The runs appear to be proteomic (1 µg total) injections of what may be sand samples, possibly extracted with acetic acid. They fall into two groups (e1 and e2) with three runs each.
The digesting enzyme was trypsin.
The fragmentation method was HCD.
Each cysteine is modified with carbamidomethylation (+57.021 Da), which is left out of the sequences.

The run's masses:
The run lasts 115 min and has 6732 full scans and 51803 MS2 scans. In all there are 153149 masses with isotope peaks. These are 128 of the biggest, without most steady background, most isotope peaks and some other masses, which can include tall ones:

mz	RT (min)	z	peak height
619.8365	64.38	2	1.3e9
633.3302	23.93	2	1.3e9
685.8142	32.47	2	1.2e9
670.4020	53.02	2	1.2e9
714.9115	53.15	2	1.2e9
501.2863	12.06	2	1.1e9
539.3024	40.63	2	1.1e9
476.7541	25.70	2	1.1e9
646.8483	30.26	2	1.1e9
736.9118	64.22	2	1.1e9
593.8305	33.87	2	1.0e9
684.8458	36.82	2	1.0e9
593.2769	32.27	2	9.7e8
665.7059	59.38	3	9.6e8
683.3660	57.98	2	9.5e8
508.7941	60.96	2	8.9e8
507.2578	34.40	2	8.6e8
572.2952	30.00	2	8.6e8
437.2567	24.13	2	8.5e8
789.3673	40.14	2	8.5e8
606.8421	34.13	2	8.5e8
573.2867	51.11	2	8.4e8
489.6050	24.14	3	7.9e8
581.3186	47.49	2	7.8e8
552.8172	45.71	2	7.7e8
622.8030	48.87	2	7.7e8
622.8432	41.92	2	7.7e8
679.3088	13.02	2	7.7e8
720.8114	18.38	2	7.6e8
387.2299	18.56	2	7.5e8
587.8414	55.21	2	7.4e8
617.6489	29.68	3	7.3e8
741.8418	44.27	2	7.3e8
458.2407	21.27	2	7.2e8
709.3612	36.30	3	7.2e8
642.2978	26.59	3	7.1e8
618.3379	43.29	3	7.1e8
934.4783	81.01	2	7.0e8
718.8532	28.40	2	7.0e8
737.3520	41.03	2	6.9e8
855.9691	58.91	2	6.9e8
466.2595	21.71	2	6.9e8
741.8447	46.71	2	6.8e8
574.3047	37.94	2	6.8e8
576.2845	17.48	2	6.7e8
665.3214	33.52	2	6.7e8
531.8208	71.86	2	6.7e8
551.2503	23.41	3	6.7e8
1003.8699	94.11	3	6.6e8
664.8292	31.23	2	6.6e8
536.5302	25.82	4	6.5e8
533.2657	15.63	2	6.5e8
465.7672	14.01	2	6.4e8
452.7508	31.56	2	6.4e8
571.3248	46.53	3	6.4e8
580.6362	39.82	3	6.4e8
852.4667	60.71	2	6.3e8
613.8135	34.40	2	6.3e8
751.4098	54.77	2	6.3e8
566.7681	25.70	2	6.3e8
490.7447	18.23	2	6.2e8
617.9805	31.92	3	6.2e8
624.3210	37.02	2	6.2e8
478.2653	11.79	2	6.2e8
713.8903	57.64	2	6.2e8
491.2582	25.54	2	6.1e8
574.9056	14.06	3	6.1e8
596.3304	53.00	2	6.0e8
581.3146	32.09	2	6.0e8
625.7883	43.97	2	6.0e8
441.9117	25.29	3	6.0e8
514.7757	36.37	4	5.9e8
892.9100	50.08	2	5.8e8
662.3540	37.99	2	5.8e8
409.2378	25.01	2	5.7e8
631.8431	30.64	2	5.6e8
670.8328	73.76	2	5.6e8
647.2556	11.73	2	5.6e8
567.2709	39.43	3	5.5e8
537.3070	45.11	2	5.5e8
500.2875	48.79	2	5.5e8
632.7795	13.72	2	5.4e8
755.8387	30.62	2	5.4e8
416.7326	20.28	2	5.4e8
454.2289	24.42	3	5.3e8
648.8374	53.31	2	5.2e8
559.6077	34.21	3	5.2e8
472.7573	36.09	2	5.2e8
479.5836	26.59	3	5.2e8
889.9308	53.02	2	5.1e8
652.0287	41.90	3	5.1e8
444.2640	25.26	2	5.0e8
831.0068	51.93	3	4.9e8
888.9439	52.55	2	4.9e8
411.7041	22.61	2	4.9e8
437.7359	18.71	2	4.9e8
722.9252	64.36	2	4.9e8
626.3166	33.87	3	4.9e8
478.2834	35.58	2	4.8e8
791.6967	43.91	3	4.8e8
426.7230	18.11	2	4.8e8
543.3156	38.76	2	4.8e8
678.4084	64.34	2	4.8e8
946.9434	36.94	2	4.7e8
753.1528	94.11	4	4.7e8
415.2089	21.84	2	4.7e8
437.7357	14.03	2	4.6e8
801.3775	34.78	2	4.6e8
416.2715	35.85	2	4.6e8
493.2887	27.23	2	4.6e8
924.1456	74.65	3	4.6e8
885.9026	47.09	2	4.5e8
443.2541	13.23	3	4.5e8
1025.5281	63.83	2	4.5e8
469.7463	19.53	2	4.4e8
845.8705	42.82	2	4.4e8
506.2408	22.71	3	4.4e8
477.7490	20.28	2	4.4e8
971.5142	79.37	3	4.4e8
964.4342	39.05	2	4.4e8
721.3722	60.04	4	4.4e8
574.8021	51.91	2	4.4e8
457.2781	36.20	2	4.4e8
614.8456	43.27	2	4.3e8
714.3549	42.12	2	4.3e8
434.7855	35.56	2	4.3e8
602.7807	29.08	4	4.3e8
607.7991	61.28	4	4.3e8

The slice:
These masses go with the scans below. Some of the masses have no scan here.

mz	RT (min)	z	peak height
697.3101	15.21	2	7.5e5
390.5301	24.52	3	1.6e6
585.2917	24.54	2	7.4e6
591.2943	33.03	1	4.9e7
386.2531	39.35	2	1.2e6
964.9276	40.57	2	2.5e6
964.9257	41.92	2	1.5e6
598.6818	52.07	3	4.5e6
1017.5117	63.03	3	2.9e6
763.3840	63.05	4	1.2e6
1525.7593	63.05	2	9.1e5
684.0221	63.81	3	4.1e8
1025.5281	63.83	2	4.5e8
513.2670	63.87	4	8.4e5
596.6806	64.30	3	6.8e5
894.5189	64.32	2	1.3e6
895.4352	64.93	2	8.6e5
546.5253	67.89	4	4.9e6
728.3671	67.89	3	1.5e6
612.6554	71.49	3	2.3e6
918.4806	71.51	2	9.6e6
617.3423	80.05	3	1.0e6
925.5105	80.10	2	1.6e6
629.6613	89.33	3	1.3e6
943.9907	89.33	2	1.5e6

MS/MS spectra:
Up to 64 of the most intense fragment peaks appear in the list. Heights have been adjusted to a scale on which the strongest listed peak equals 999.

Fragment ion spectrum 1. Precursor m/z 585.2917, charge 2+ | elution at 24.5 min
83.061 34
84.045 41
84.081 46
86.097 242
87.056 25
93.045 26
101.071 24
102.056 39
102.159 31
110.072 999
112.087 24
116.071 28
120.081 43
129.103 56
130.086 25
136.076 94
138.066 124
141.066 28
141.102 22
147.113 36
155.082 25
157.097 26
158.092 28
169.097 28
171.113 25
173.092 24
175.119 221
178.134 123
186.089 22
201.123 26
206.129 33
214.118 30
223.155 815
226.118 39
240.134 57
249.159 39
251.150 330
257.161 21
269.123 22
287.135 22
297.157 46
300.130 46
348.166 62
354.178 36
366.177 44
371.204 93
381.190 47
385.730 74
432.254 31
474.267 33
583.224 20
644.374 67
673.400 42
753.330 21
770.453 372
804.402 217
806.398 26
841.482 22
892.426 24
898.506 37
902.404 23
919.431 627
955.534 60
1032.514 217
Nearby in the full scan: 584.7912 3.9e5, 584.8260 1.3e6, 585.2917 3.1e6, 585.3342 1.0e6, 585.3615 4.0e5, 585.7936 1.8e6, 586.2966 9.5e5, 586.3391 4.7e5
Matched peaks: 175.119 y1+ +R, 474.267 y4+ +GLE, 644.374 y6+ +GL, 804.402 y7+ +C, 919.431 y8+ +D, 1032.514 y9+ +I, 251.150 b2+ +HI, 366.177 b3+ +D, 583.224 b5+ +CG, 753.330 b7+ +LG, 158.092 y1-NH3+, 287.135 y2-NH3+, 902.404 y8-NH3+, 348.166 b3-H2O+, 223.155 a2+, 171.113 int. GL, 84.045 Imm-E-H2O, 86.097 Imm-L/I, 102.056 Imm-E, 110.072 Imm-H, 112.087 Imm-R-NH3
Best candidate: HIDCGLGLER
Match probability: 99%

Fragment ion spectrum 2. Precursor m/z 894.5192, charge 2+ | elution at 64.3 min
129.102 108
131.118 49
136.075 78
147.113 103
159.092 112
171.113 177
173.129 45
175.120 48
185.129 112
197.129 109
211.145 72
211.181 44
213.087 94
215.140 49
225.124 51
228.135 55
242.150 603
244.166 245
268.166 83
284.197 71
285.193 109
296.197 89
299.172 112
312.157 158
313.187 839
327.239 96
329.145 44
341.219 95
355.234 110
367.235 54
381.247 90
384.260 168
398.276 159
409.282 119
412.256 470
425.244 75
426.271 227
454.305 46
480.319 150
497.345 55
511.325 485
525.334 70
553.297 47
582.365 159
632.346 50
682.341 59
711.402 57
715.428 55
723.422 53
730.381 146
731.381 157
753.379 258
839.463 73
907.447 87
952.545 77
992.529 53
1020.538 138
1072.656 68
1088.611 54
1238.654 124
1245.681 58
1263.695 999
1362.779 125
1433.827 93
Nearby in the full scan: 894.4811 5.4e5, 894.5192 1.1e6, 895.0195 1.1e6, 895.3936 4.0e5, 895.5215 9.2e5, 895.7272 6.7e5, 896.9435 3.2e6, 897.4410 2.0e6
Matched peaks: 147.113 y1+ +K, 244.166 y2+ +P, 511.325 y5+ +PGL, 582.365 y6+ +A, 711.402 y7+ +E, 839.463 y8+ +Q, 952.545 y9+ +I, 1263.695 y12+ +PDV, 632.346 y12++, 171.113 b2+ +IG, 242.150 b3+ +A, 355.234 b4+ +L, 426.271 b5+ +A, 129.102 y1-H2O+, 1245.681 y12-H2O+, 327.239 a4+, 398.276 a5+, 185.129 int. AL, 197.129 int. VP, 211.145 int. LP, 213.087 int. PD, 268.166 int. AVP, 284.197 int. LAV, 312.157 int. VPD, 313.187 int. GALA, 329.145 int. QEA, 341.219 int. VIQ, 553.297 int. PDVIQ, 682.341 int. PDVIQE
Best candidate: IGALAVPDVIQEAPGLPK
Match probability: 99%

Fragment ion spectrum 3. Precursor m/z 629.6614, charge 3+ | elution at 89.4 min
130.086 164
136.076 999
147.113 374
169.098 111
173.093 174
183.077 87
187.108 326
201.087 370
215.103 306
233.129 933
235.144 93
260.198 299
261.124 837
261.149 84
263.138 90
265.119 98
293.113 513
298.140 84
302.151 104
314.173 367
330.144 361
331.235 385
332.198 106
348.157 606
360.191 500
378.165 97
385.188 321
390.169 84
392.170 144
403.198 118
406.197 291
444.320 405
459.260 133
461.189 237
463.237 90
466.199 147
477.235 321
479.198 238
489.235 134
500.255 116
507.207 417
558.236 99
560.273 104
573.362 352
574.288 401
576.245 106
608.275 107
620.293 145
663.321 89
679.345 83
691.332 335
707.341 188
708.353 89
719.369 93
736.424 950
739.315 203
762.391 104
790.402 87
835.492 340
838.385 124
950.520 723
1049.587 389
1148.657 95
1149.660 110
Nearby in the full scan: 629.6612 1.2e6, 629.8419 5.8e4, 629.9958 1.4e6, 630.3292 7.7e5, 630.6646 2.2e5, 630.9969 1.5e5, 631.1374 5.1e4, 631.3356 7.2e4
Matched peaks: 147.113 y1+ +K, 260.198 y2+ +I, 331.235 y3+ +A, 444.320 y4+ +L, 573.362 y5+ +E, 736.424 y6+ +Y, 835.492 y7+ +V, 950.520 y8+ +D, 1049.587 y9+ +V, 1148.657 y10+ +V, 201.087 b2+ +EA, 348.157 b3+ +F, 479.198 b4+ +M, 576.245 b5+ +P, 739.315 b6+ +Y, 838.385 b7+ +V, 130.086 y1-NH3+, 183.077 b2-H2O+, 330.144 b3-H2O+, 461.189 b4-H2O+, 558.236 b5-H2O+, 173.093 a2+, 187.108 int. VD-CO, 215.103 int. VD, 233.129 int. PY-CO, 235.144 int. YV-CO, 261.124 int. PY, 263.138 int. YV, 265.119 int. YE-CO, 293.113 int. YE, 314.173 int. VVD, 360.191 int. PYV, 378.165 int. DVY, 406.197 int. YEL, 459.260 int. PYVV, 477.235 int. YVVD, 507.207 int. DVYE, 574.288 int. PYVVD, 136.076 Imm-Y, 1149.660 y10+ isotope
Best candidate: EAFMPYVVDVYELAIK
Match probability: 99%

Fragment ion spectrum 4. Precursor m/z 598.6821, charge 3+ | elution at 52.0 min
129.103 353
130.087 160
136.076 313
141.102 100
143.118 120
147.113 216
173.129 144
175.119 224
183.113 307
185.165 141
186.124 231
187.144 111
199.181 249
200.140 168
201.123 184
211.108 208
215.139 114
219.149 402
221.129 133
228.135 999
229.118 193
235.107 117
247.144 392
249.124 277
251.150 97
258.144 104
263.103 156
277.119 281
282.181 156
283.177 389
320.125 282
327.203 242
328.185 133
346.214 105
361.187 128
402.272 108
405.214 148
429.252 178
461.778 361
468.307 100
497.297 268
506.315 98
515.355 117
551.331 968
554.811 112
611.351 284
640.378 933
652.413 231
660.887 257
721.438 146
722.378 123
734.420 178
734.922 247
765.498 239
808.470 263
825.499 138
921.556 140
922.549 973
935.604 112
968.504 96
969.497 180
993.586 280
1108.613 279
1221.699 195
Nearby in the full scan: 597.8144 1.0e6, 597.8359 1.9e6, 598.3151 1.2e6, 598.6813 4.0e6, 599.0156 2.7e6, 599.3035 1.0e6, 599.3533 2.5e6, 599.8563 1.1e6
Matched peaks: 175.119 y1+ +R, 640.378 y6+, 825.499 y8+ +GK, 922.549 y9+ +P, 461.778 y9++, 993.586 y10+ +A, 497.297 y10++, 1108.613 y11+ +D, 554.811 y11++, 1221.699 y12+ +L, 611.351 y12++, 660.887 y13++ +V, 734.420 y14++ +F, 228.135 b2+ +LN, 327.203 b3+ +V, 808.470 y8-NH3+, 211.108 b2-NH3+, 200.140 a2+, 186.124 int. GK, 201.123 int. LD-CO, 219.149 int. VF-CO, 229.118 int. LD, 247.144 int. VF, 283.177 int. PGK, 328.185 int. VLD, 346.214 int. VFV, 361.187 int. NVF, 734.922 y14++ isotope
Best candidate: LNVFVLDAPGKPTGPIR
Match probability: 99%

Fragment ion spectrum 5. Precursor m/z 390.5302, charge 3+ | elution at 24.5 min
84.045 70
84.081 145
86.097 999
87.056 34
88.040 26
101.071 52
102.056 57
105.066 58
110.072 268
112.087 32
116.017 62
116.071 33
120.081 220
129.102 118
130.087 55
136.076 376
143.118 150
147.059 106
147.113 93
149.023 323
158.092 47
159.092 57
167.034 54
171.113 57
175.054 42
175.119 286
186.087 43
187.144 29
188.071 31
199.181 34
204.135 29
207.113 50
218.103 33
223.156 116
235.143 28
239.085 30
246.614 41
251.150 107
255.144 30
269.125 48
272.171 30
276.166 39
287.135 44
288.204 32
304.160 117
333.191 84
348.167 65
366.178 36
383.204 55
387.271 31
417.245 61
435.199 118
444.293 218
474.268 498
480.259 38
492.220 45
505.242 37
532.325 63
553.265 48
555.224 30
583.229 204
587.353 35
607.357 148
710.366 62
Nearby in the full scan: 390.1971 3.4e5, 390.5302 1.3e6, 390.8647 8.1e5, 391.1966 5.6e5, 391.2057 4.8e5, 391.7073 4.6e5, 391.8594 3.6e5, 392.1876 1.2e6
Same neutral mass as scan 1, at another charge and at about the same time. Shared peaks include scan 1's b2+, b3+, b5+, y1+ and y4+.
Matched peaks: 175.119 y1+ +R, 304.160 y2+ +E, 417.245 y3+ +L, 474.268 y4+ +G, 587.353 y5+ +L, 251.150 b2+ +HI, 366.178 b3+ +D, 583.229 b5+ +CG, 158.092 y1-NH3+, 287.135 y2-NH3+, 348.167 b3-H2O+, 223.156 a2+, 143.118 int. GL-CO, 171.113 int. GL, 84.045 Imm-E-H2O, 86.097 Imm-L/I, 88.040 Imm-D, 102.056 Imm-E, 110.072 Imm-H, 112.087 Imm-R-NH3
Best candidate: HIDCGLGLER
Match probability: 99%

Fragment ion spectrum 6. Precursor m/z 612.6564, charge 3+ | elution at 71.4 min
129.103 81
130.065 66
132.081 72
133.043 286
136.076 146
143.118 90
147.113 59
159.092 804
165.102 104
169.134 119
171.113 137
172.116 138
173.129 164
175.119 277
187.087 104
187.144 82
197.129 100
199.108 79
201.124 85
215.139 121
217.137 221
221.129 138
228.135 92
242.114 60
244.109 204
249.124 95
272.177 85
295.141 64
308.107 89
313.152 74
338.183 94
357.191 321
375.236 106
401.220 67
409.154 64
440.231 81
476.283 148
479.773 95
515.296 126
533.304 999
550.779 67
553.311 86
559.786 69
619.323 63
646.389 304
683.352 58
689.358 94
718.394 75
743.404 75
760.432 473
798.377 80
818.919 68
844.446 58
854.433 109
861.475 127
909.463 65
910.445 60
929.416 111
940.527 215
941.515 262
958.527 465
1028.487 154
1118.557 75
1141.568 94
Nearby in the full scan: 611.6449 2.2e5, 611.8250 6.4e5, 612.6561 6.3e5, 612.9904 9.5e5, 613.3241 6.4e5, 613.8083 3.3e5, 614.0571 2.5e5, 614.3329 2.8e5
Matched peaks: 175.119 y1+ +R, 375.236 y3+ +TV, 476.283 y4+ +T, 533.304 y5+ +G, 646.389 y6+ +L, 760.432 y7+ +N, 861.475 y8+ +T, 958.527 y9+ +P, 479.773 y9++, 1118.557 y10+ +C, 559.786 y10++, 171.113 b2+ +LG, 357.191 b3+ +W, 718.394 b6+ +LTF, 515.296 y5-H2O+, 743.404 y7-NH3+, 844.446 y8-NH3+, 940.527 y9-H2O+, 550.779 y10-H2O++, 553.311 b5-H2O+, 143.118 a2+, 173.129 int. TV-CO, 187.144 int. LT-CO, 197.129 int. LT-H2O, 199.108 int. PT, 201.124 int. TV, 215.139 int. LT, 221.129 int. TF-CO, 228.135 int. NL, 244.109 int. GW, 249.124 int. TF, 295.141 int. PTN-H2O, 308.107 int. FC, 313.152 int. PTN, 401.220 int. WLT, 409.154 int. TFC, 133.043 Imm-C(cam), 159.092 Imm-W
Best candidate: LGWLTFCPTNLGTTVR
Match probability: 99%

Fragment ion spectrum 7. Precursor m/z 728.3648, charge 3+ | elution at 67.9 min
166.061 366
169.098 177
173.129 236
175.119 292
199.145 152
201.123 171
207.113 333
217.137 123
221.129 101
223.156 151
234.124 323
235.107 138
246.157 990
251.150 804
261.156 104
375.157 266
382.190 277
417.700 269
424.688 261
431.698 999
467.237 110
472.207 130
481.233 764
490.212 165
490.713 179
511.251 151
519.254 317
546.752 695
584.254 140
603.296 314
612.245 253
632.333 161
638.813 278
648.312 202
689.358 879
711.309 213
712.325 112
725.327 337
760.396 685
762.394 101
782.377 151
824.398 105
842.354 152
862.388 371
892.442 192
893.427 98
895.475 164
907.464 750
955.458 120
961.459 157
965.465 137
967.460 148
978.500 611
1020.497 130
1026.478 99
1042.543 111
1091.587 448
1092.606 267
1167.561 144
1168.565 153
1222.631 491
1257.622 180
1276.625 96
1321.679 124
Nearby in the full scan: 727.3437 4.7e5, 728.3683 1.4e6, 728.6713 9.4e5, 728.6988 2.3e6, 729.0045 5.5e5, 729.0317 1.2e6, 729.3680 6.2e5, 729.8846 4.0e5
Matched peaks: 175.119 y1+ +R, 246.157 y2+ +A, 519.254 y5+ +SAD, 632.333 y6+ +L, 689.358 y7+ +G, 760.396 y8+ +A, 907.464 y9+ +F, 978.500 y10+ +A, 1091.587 y11+ +L, 1222.631 y12+ +M, 251.150 b2+ +IH, 382.190 b3+ +M, 725.327 b6+ +IDD, 862.388 b7+ +H, 431.698 b7++, 961.459 b8+ +V, 481.233 b8++, 546.752 b9++ +M, 603.296 b10++ +L, 1276.625 b11+ +A, 638.813 b11++, 892.442 y17-H2O++, 223.156 a2+, 173.129 int. LS-CO, 201.123 int. LS
Best candidate: IHMIDDHVMLAFAGLSADAR
Match probability: 99%

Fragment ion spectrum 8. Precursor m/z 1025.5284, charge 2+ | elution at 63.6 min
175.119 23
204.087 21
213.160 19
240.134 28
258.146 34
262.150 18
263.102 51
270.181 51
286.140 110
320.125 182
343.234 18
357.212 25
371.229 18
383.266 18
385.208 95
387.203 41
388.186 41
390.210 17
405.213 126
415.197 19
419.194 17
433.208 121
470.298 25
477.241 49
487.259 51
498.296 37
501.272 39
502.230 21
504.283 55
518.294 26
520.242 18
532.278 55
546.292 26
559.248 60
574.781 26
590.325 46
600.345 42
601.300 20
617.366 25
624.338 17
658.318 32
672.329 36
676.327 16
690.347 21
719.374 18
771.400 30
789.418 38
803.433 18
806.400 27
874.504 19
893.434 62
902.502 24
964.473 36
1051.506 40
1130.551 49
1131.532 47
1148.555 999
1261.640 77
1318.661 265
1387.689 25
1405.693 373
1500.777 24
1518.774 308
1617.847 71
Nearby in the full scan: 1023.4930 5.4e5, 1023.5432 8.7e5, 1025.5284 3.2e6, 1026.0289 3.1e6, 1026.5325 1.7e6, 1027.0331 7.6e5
Matched peaks: 175.119 y1+ +R, 262.150 y2+ +S, 390.210 y3+ +Q, 477.241 y4+ +S, 590.325 y5+ +L, 719.374 y6+ +E, 806.400 y7+ +S, 893.434 y8+ +S, 964.473 y9+ +A, 1051.506 y10+ +S, 1148.555 y11+ +P, 574.781 y11++, 1261.640 y12+ +L, 1318.661 y13+ +G, 1405.693 y14+ +S, 1518.774 y15+ +L, 1617.847 y16+ +V, 263.102 b2+ +FD, 320.125 b3+ +G, 433.208 b4+ +L, 532.278 b5+ +V, 789.418 b8+ +LSG, 902.502 b9+ +L, 1130.551 y11-H2O+, 1131.532 y11-NH3+, 1387.689 y14-H2O+, 1500.777 y15-H2O+, 415.197 b4-H2O+, 771.400 b8-H2O+, 405.213 a4+, 504.283 a5+, 874.504 a9+, 213.160 int. LV, 240.134 int. LSG-H2O, 258.146 int. LSG, 270.181 int. GLV, 286.140 int. DGL, 357.212 int. VLSG, 371.229 int. LSGL, 383.266 int. GLVL, 385.208 int. DGLV
Best candidate: FDGLVLSGLPSASSELSQSR
Match probability: 99%

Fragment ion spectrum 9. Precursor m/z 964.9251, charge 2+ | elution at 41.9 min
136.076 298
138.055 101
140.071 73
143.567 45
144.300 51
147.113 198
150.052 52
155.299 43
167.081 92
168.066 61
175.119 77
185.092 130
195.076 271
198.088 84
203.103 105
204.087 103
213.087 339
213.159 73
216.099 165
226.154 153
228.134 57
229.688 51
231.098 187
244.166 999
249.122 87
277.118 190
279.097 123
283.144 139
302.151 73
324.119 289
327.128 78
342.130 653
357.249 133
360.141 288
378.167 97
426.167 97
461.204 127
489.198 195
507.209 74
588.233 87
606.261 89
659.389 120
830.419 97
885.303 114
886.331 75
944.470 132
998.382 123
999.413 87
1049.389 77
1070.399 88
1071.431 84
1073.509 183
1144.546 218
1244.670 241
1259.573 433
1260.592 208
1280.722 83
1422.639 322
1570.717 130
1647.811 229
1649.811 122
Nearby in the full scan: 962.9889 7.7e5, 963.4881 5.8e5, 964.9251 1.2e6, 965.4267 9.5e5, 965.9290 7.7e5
Matched peaks: 147.113 y1+ +K, 244.166 y2+ +P, 357.249 y3+ +I, 830.419 y7+, 944.470 y8+ +N, 1073.509 y9+ +E, 1144.546 y10+ +A, 1259.573 y11+ +D, 1422.639 y12+ +Y, 231.098 b2+ +ET, 360.141 b3+ +E, 507.209 b4+ +F, 226.154 y2-H2O+, 213.087 b2-H2O+, 342.130 b3-H2O+, 489.198 b4-H2O+, 203.103 a2+, 249.122 int. EF-CO, 277.118 int. EF, 279.097 int. YD, 378.167 int. TEF, 426.167 int. FYD, 136.076 Imm-Y
Best candidate: ETEFYDAENQEN(+0.98)TIPK
Match probability: 55%
Other candidates: ETEFYDAENQ(+0.98)ENTIPK (confidence 30%); ETEFYDAEN(+0.98)QENTIPK (confidence 10%)
These differ only in where the modification sits.

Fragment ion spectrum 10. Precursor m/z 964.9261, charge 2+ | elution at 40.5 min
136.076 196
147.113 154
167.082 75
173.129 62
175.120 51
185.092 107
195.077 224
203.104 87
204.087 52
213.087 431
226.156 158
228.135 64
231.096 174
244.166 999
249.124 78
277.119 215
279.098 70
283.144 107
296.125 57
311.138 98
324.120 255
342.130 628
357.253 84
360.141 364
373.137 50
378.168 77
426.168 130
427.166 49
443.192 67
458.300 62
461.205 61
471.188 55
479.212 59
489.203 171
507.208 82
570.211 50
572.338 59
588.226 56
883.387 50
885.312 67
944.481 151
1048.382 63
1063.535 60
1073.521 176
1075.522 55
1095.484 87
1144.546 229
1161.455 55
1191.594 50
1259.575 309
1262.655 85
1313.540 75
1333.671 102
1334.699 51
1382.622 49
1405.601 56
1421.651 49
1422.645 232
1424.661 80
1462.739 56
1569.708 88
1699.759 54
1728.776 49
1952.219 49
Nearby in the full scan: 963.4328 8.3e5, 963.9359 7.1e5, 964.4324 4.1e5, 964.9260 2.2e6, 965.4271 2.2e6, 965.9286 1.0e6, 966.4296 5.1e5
Matched peaks: 147.113 y1+ +K, 244.166 y2+ +P, 357.253 y3+ +I, 458.300 y4+ +T, 572.338 y5+ +N, 944.481 y8+ +N(+0.98)QE, 1073.521 y9+ +E, 1144.546 y10+ +A, 1259.575 y11+ +D, 1422.645 y12+ +Y, 1569.708 y13+ +F, 231.096 b2+ +ET, 360.141 b3+ +E, 507.208 b4+ +F, 226.156 y2-H2O+, 1405.601 y12-NH3+, 213.087 b2-H2O+, 342.130 b3-H2O+, 489.203 b4-H2O+, 203.104 a2+, 479.212 a4+, 249.124 int. EF-CO, 277.119 int. EF, 279.098 int. YD, 283.144 int. FY-CO, 311.138 int. FY, 373.137 int. EN(+0.98)Q, 378.168 int. TEF, 426.168 int. FYD, 136.076 Imm-Y
Best candidate: ETEFYDAEN(+0.98)QENTIPK
Match probability: 70%
Other candidates: ETEFYDAENQ(+0.98)ENTIPK (confidence 20%)
These differ only in where the modification sits.

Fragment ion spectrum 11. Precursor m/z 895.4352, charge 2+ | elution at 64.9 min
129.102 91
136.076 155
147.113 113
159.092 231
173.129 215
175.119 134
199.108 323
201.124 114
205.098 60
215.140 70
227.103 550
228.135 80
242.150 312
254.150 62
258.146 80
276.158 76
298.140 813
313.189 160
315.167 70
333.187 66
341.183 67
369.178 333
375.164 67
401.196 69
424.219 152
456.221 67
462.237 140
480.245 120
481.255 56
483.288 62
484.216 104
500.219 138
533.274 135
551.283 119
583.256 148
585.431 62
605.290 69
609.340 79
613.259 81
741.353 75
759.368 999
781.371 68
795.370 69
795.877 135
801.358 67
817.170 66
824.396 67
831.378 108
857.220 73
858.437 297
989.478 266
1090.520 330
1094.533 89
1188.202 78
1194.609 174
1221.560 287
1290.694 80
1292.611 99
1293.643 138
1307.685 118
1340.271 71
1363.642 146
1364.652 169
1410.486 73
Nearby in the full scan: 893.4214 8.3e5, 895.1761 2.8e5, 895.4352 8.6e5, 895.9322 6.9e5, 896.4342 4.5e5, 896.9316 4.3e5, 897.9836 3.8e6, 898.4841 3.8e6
Matched peaks: 147.113 y1+ +K, 276.158 y2+ +E, 462.237 y3+ +W, 533.274 y4+ +A, 759.368 y6+ +PE, 858.437 y7+ +V, 989.478 y8+ +M, 1090.520 y9+ +T, 1221.560 y10+ +M, 1292.611 y11+ +A, 1363.642 y12+ +A, 795.370 y14++ +PE, 201.124 b2+ +SL, 129.102 y1-H2O+, 258.146 y2-H2O+, 741.353 y6-H2O+, 480.245 b5-H2O+, 551.283 b6-H2O+, 173.129 a2+, 298.140 int. PEA, 369.178 int. PEAA, 500.219 int. PEAAM, 613.259 int. PEAWE, 159.092 Imm-W, 1364.652 y12+ isotope
Best candidate: SLPEAAMTMVPEAWEK
Match probability: 99%

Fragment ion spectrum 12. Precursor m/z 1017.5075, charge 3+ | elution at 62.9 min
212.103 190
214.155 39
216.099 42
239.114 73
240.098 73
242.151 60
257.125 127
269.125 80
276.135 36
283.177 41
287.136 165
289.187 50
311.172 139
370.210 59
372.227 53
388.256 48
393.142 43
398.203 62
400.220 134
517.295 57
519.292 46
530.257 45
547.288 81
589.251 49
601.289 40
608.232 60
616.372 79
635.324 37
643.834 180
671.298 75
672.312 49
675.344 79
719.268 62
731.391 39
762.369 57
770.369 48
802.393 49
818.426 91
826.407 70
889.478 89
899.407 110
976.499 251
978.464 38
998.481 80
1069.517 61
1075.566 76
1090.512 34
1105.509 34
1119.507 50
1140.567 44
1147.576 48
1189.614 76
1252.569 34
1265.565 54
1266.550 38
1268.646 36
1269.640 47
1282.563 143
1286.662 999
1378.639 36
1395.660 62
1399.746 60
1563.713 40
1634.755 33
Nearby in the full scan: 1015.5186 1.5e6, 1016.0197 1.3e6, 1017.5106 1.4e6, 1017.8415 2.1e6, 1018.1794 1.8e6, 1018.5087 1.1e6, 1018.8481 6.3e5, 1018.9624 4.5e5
Matched peaks: 289.187 y3+ +AAK, 388.256 y4+ +V, 517.295 y5+ +E, 616.372 y6+ +V, 731.391 y7+ +D, 818.426 y8+ +S, 976.499 y10+ +SA, 1075.566 y11+ +V, 1189.614 y12+ +N, 1286.662 y13+ +P, 643.834 y13++, 1399.746 y14+ +I, 287.136 b3+ +ASQ, 400.220 b4+ +L, 547.288 b5+ +F, 675.344 b6+ +Q, 1119.507 b10+, 1282.563 b11+ +Y, 1395.660 b12+ +I, 1268.646 y13-H2O+, 1269.640 y13-NH3+, 635.324 y13-NH3++, 269.125 b3-H2O+, 530.257 b5-NH3+, 1378.639 b12-NH3+, 1634.755 b14-NH3+, 372.227 a4+, 519.292 a5+, 212.103 int. PN, 214.155 int. QL-CO, 216.099 int. SQ, 242.151 int. QL, 257.125 int. QQ, 276.135 int. FQ, 311.172 int. PNV, 370.210 int. IQQ, 393.142 int. DNY, 398.203 int. PNVS
Best candidate: ASQLFQSQDNYIQQIPNVSASDVEVAAK
Match probability: 99%

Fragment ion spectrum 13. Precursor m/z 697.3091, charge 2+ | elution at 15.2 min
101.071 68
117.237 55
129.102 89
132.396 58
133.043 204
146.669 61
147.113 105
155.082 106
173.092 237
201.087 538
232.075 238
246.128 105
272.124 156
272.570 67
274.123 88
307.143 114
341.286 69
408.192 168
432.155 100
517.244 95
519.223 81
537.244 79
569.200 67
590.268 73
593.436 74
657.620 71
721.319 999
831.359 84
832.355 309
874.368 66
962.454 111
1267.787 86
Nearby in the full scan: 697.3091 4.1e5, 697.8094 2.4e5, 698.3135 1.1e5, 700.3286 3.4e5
Matched peaks: 147.113 y1+ +K, 307.143 y2+ +C, 408.192 y3+ +T, 721.319 y6+ +PSE, 962.454 y8+ +LQ, 201.087 b2+ +AE, 272.124 b3+ +A, 432.155 b4+ +C, 129.102 y1-H2O+, 519.223 y4-H2O+, 831.359 y7-H2O+, 832.355 y7-NH3+, 173.092 a2+, 232.075 int. AC, 246.128 int. CL-CO, 274.123 int. CL, 101.071 Imm-Q, 133.043 Imm-C(cam)
Best candidate: AEACLQPSETCK
Match probability: 99%

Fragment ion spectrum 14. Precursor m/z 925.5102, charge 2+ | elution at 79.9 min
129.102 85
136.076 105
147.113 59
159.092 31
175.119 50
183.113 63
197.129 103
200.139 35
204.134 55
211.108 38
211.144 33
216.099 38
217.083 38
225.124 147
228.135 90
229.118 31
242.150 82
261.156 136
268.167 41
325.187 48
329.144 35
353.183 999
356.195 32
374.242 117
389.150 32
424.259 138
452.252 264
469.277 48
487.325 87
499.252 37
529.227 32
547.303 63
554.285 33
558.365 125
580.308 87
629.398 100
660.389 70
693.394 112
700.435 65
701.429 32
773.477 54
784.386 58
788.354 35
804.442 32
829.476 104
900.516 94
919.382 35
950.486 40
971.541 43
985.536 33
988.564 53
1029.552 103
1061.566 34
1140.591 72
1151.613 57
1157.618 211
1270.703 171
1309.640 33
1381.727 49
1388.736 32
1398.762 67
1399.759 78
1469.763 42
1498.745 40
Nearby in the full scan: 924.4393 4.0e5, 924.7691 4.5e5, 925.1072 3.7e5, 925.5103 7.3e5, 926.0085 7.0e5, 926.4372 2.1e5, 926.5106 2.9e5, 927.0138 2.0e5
Matched peaks: 147.113 y1+ +K, 204.134 y2+ +G, 261.156 y3+ +G, 374.242 y4+ +L, 487.325 y5+ +L, 558.365 y6+ +A, 629.398 y7+ +A, 700.435 y8+ +A, 829.476 y9+ +E, 900.516 y10+ +A, 1029.552 y11+ +E, 1157.618 y12+ +Q, 1270.703 y13+ +I, 1398.762 y14+ +Q, 225.124 b2+ +(-17.03)-QL, 353.183 b3+ +Q, 452.252 b4+ +V, 580.308 b5+ +Q, 693.394 b6+ +I, 129.102 y1-H2O+, 1140.591 y12-NH3+, 1381.727 y14-NH3+, 804.442 y16-H2O++, 197.129 a2+, 325.187 a3+, 424.259 a4+, 200.139 int. QV-CO, 228.135 int. QV, 242.150 int. LQ, 329.144 int. QEA, 356.195 int. QVQ, 469.277 int. LQVQ, 499.252 int. QIQE, 1399.759 y14+ isotope
Best candidate: (-17.03)-QLQVQIQEAEAAALLGGK
Match probability: 99%

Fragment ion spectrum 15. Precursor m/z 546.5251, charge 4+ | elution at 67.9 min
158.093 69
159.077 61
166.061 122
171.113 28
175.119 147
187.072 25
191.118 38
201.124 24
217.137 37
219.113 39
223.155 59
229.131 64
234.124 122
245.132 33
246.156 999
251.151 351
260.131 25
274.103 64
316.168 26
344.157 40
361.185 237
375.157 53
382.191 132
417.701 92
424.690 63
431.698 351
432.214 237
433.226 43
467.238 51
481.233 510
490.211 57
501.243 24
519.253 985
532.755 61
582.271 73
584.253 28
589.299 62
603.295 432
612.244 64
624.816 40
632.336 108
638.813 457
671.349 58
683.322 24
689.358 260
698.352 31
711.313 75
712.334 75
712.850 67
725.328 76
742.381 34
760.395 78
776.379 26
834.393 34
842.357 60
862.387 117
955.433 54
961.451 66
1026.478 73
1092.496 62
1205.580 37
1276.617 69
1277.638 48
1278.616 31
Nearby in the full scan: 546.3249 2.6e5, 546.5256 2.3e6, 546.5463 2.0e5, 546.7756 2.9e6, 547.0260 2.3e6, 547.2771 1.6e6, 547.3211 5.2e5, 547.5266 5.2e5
The same neutral mass as scan 7, at another charge and at about the same time. Shared peaks include scan 7's b11+, b11++, y1+, y2+, y5+, y6+, y7+ and y8+.
Matched peaks: 175.119 y1+ +R, 246.156 y2+ +A, 361.185 y3+ +D, 519.253 y5+ +SA, 260.131 y5++, 632.336 y6+ +L, 689.358 y7+ +G, 760.395 y8+ +A, 251.151 b2+ +IH, 382.191 b3+ +M, 725.328 b6+ +IDD, 862.387 b7+ +H, 431.698 b7++, 961.451 b8+ +V, 481.233 b8++, 1092.496 b9+ +M, 1205.580 b10+ +L, 603.295 b10++, 1276.617 b11+ +A, 638.813 b11++, 776.379 b14++ +FAG, 158.093 y1-NH3+, 229.131 y2-NH3+, 344.157 y3-NH3+, 501.243 y5-H2O+, 671.349 y7-H2O+, 742.381 y8-H2O+, 223.155 a2+, 834.393 a7+, 159.077 int. SA, 171.113 int. GL, 187.072 int. AD, 191.118 int. AF-CO, 201.124 int. LS, 217.137 int. MI-CO, 219.113 int. AF, 245.132 int. MI, 274.103 int. SAD, 316.168 int. MLA
Best candidate: IHMIDDHVMLAFAGLSADAR
Match probability: 99%

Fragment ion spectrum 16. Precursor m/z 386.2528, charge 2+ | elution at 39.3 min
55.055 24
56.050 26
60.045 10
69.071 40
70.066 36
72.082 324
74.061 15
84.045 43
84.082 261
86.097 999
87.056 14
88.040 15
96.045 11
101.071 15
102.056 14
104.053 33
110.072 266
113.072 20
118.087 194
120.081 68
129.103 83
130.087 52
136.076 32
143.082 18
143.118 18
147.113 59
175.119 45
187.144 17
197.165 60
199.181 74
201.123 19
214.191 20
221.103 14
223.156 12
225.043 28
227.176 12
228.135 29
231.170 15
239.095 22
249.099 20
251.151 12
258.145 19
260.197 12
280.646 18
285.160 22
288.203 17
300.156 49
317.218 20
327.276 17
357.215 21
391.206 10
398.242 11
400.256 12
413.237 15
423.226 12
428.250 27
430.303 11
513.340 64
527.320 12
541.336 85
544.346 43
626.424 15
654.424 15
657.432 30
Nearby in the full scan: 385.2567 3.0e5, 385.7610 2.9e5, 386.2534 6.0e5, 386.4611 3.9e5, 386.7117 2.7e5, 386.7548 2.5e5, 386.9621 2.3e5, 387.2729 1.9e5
Matched peaks: 118.087 y1+ +V, 231.170 y2+ +L, 357.215 b3+ +KID, 428.250 b4+ +A, 541.336 b5+ +L, 654.424 b6+ +L, 214.191 a2+, 400.256 a4+, 513.340 a5+, 626.424 a6+, 199.181 int. LL-CO, 227.176 int. LL, 300.156 int. IDA, 72.082 Imm-V, 84.082 Imm-K-NH3, 86.097 Imm-L/I, 88.040 Imm-D
Best candidate: KIDALLV
Match probability: 60%
Other candidates: KIDALIV (confidence 35%)
These differ only by I and L, which have the same mass.

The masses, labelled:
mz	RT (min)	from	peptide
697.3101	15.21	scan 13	AEACLQPSETCK
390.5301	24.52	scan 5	HIDCGLGLER
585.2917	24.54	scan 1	HIDCGLGLER
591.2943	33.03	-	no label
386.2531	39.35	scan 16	KIDALLV (I or L uncertain)
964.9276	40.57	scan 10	ETEFYDAEN(+0.98)QENTIPK (site uncertain)
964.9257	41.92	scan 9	ETEFYDAENQEN(+0.98)TIPK (site uncertain)
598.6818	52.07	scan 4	LNVFVLDAPGKPTGPIR
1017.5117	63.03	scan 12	ASQLFQSQDNYIQQIPNVSASDVEVAAK
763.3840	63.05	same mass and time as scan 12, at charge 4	ASQLFQSQDNYIQQIPNVSASDVEVAAK
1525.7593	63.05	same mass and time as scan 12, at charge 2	ASQLFQSQDNYIQQIPNVSASDVEVAAK
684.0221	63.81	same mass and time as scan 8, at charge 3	FDGLVLSGLPSASSELSQSR
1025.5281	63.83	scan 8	FDGLVLSGLPSASSELSQSR
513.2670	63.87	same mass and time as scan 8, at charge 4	FDGLVLSGLPSASSELSQSR
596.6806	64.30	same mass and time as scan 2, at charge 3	IGALAVPDVIQEAPGLPK
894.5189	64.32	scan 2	IGALAVPDVIQEAPGLPK
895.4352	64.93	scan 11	SLPEAAMTMVPEAWEK
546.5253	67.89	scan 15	IHMIDDHVMLAFAGLSADAR
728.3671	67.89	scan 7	IHMIDDHVMLAFAGLSADAR
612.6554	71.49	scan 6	LGWLTFCPTNLGTTVR
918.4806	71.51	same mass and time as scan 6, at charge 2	LGWLTFCPTNLGTTVR
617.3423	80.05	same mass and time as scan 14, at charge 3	(-17.03)-QLQVQIQEAEAAALLGGK
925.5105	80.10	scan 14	(-17.03)-QLQVQIQEAEAAALLGGK
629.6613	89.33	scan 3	EAFMPYVVDVYELAIK
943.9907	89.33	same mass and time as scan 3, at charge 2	EAFMPYVVDVYELAIK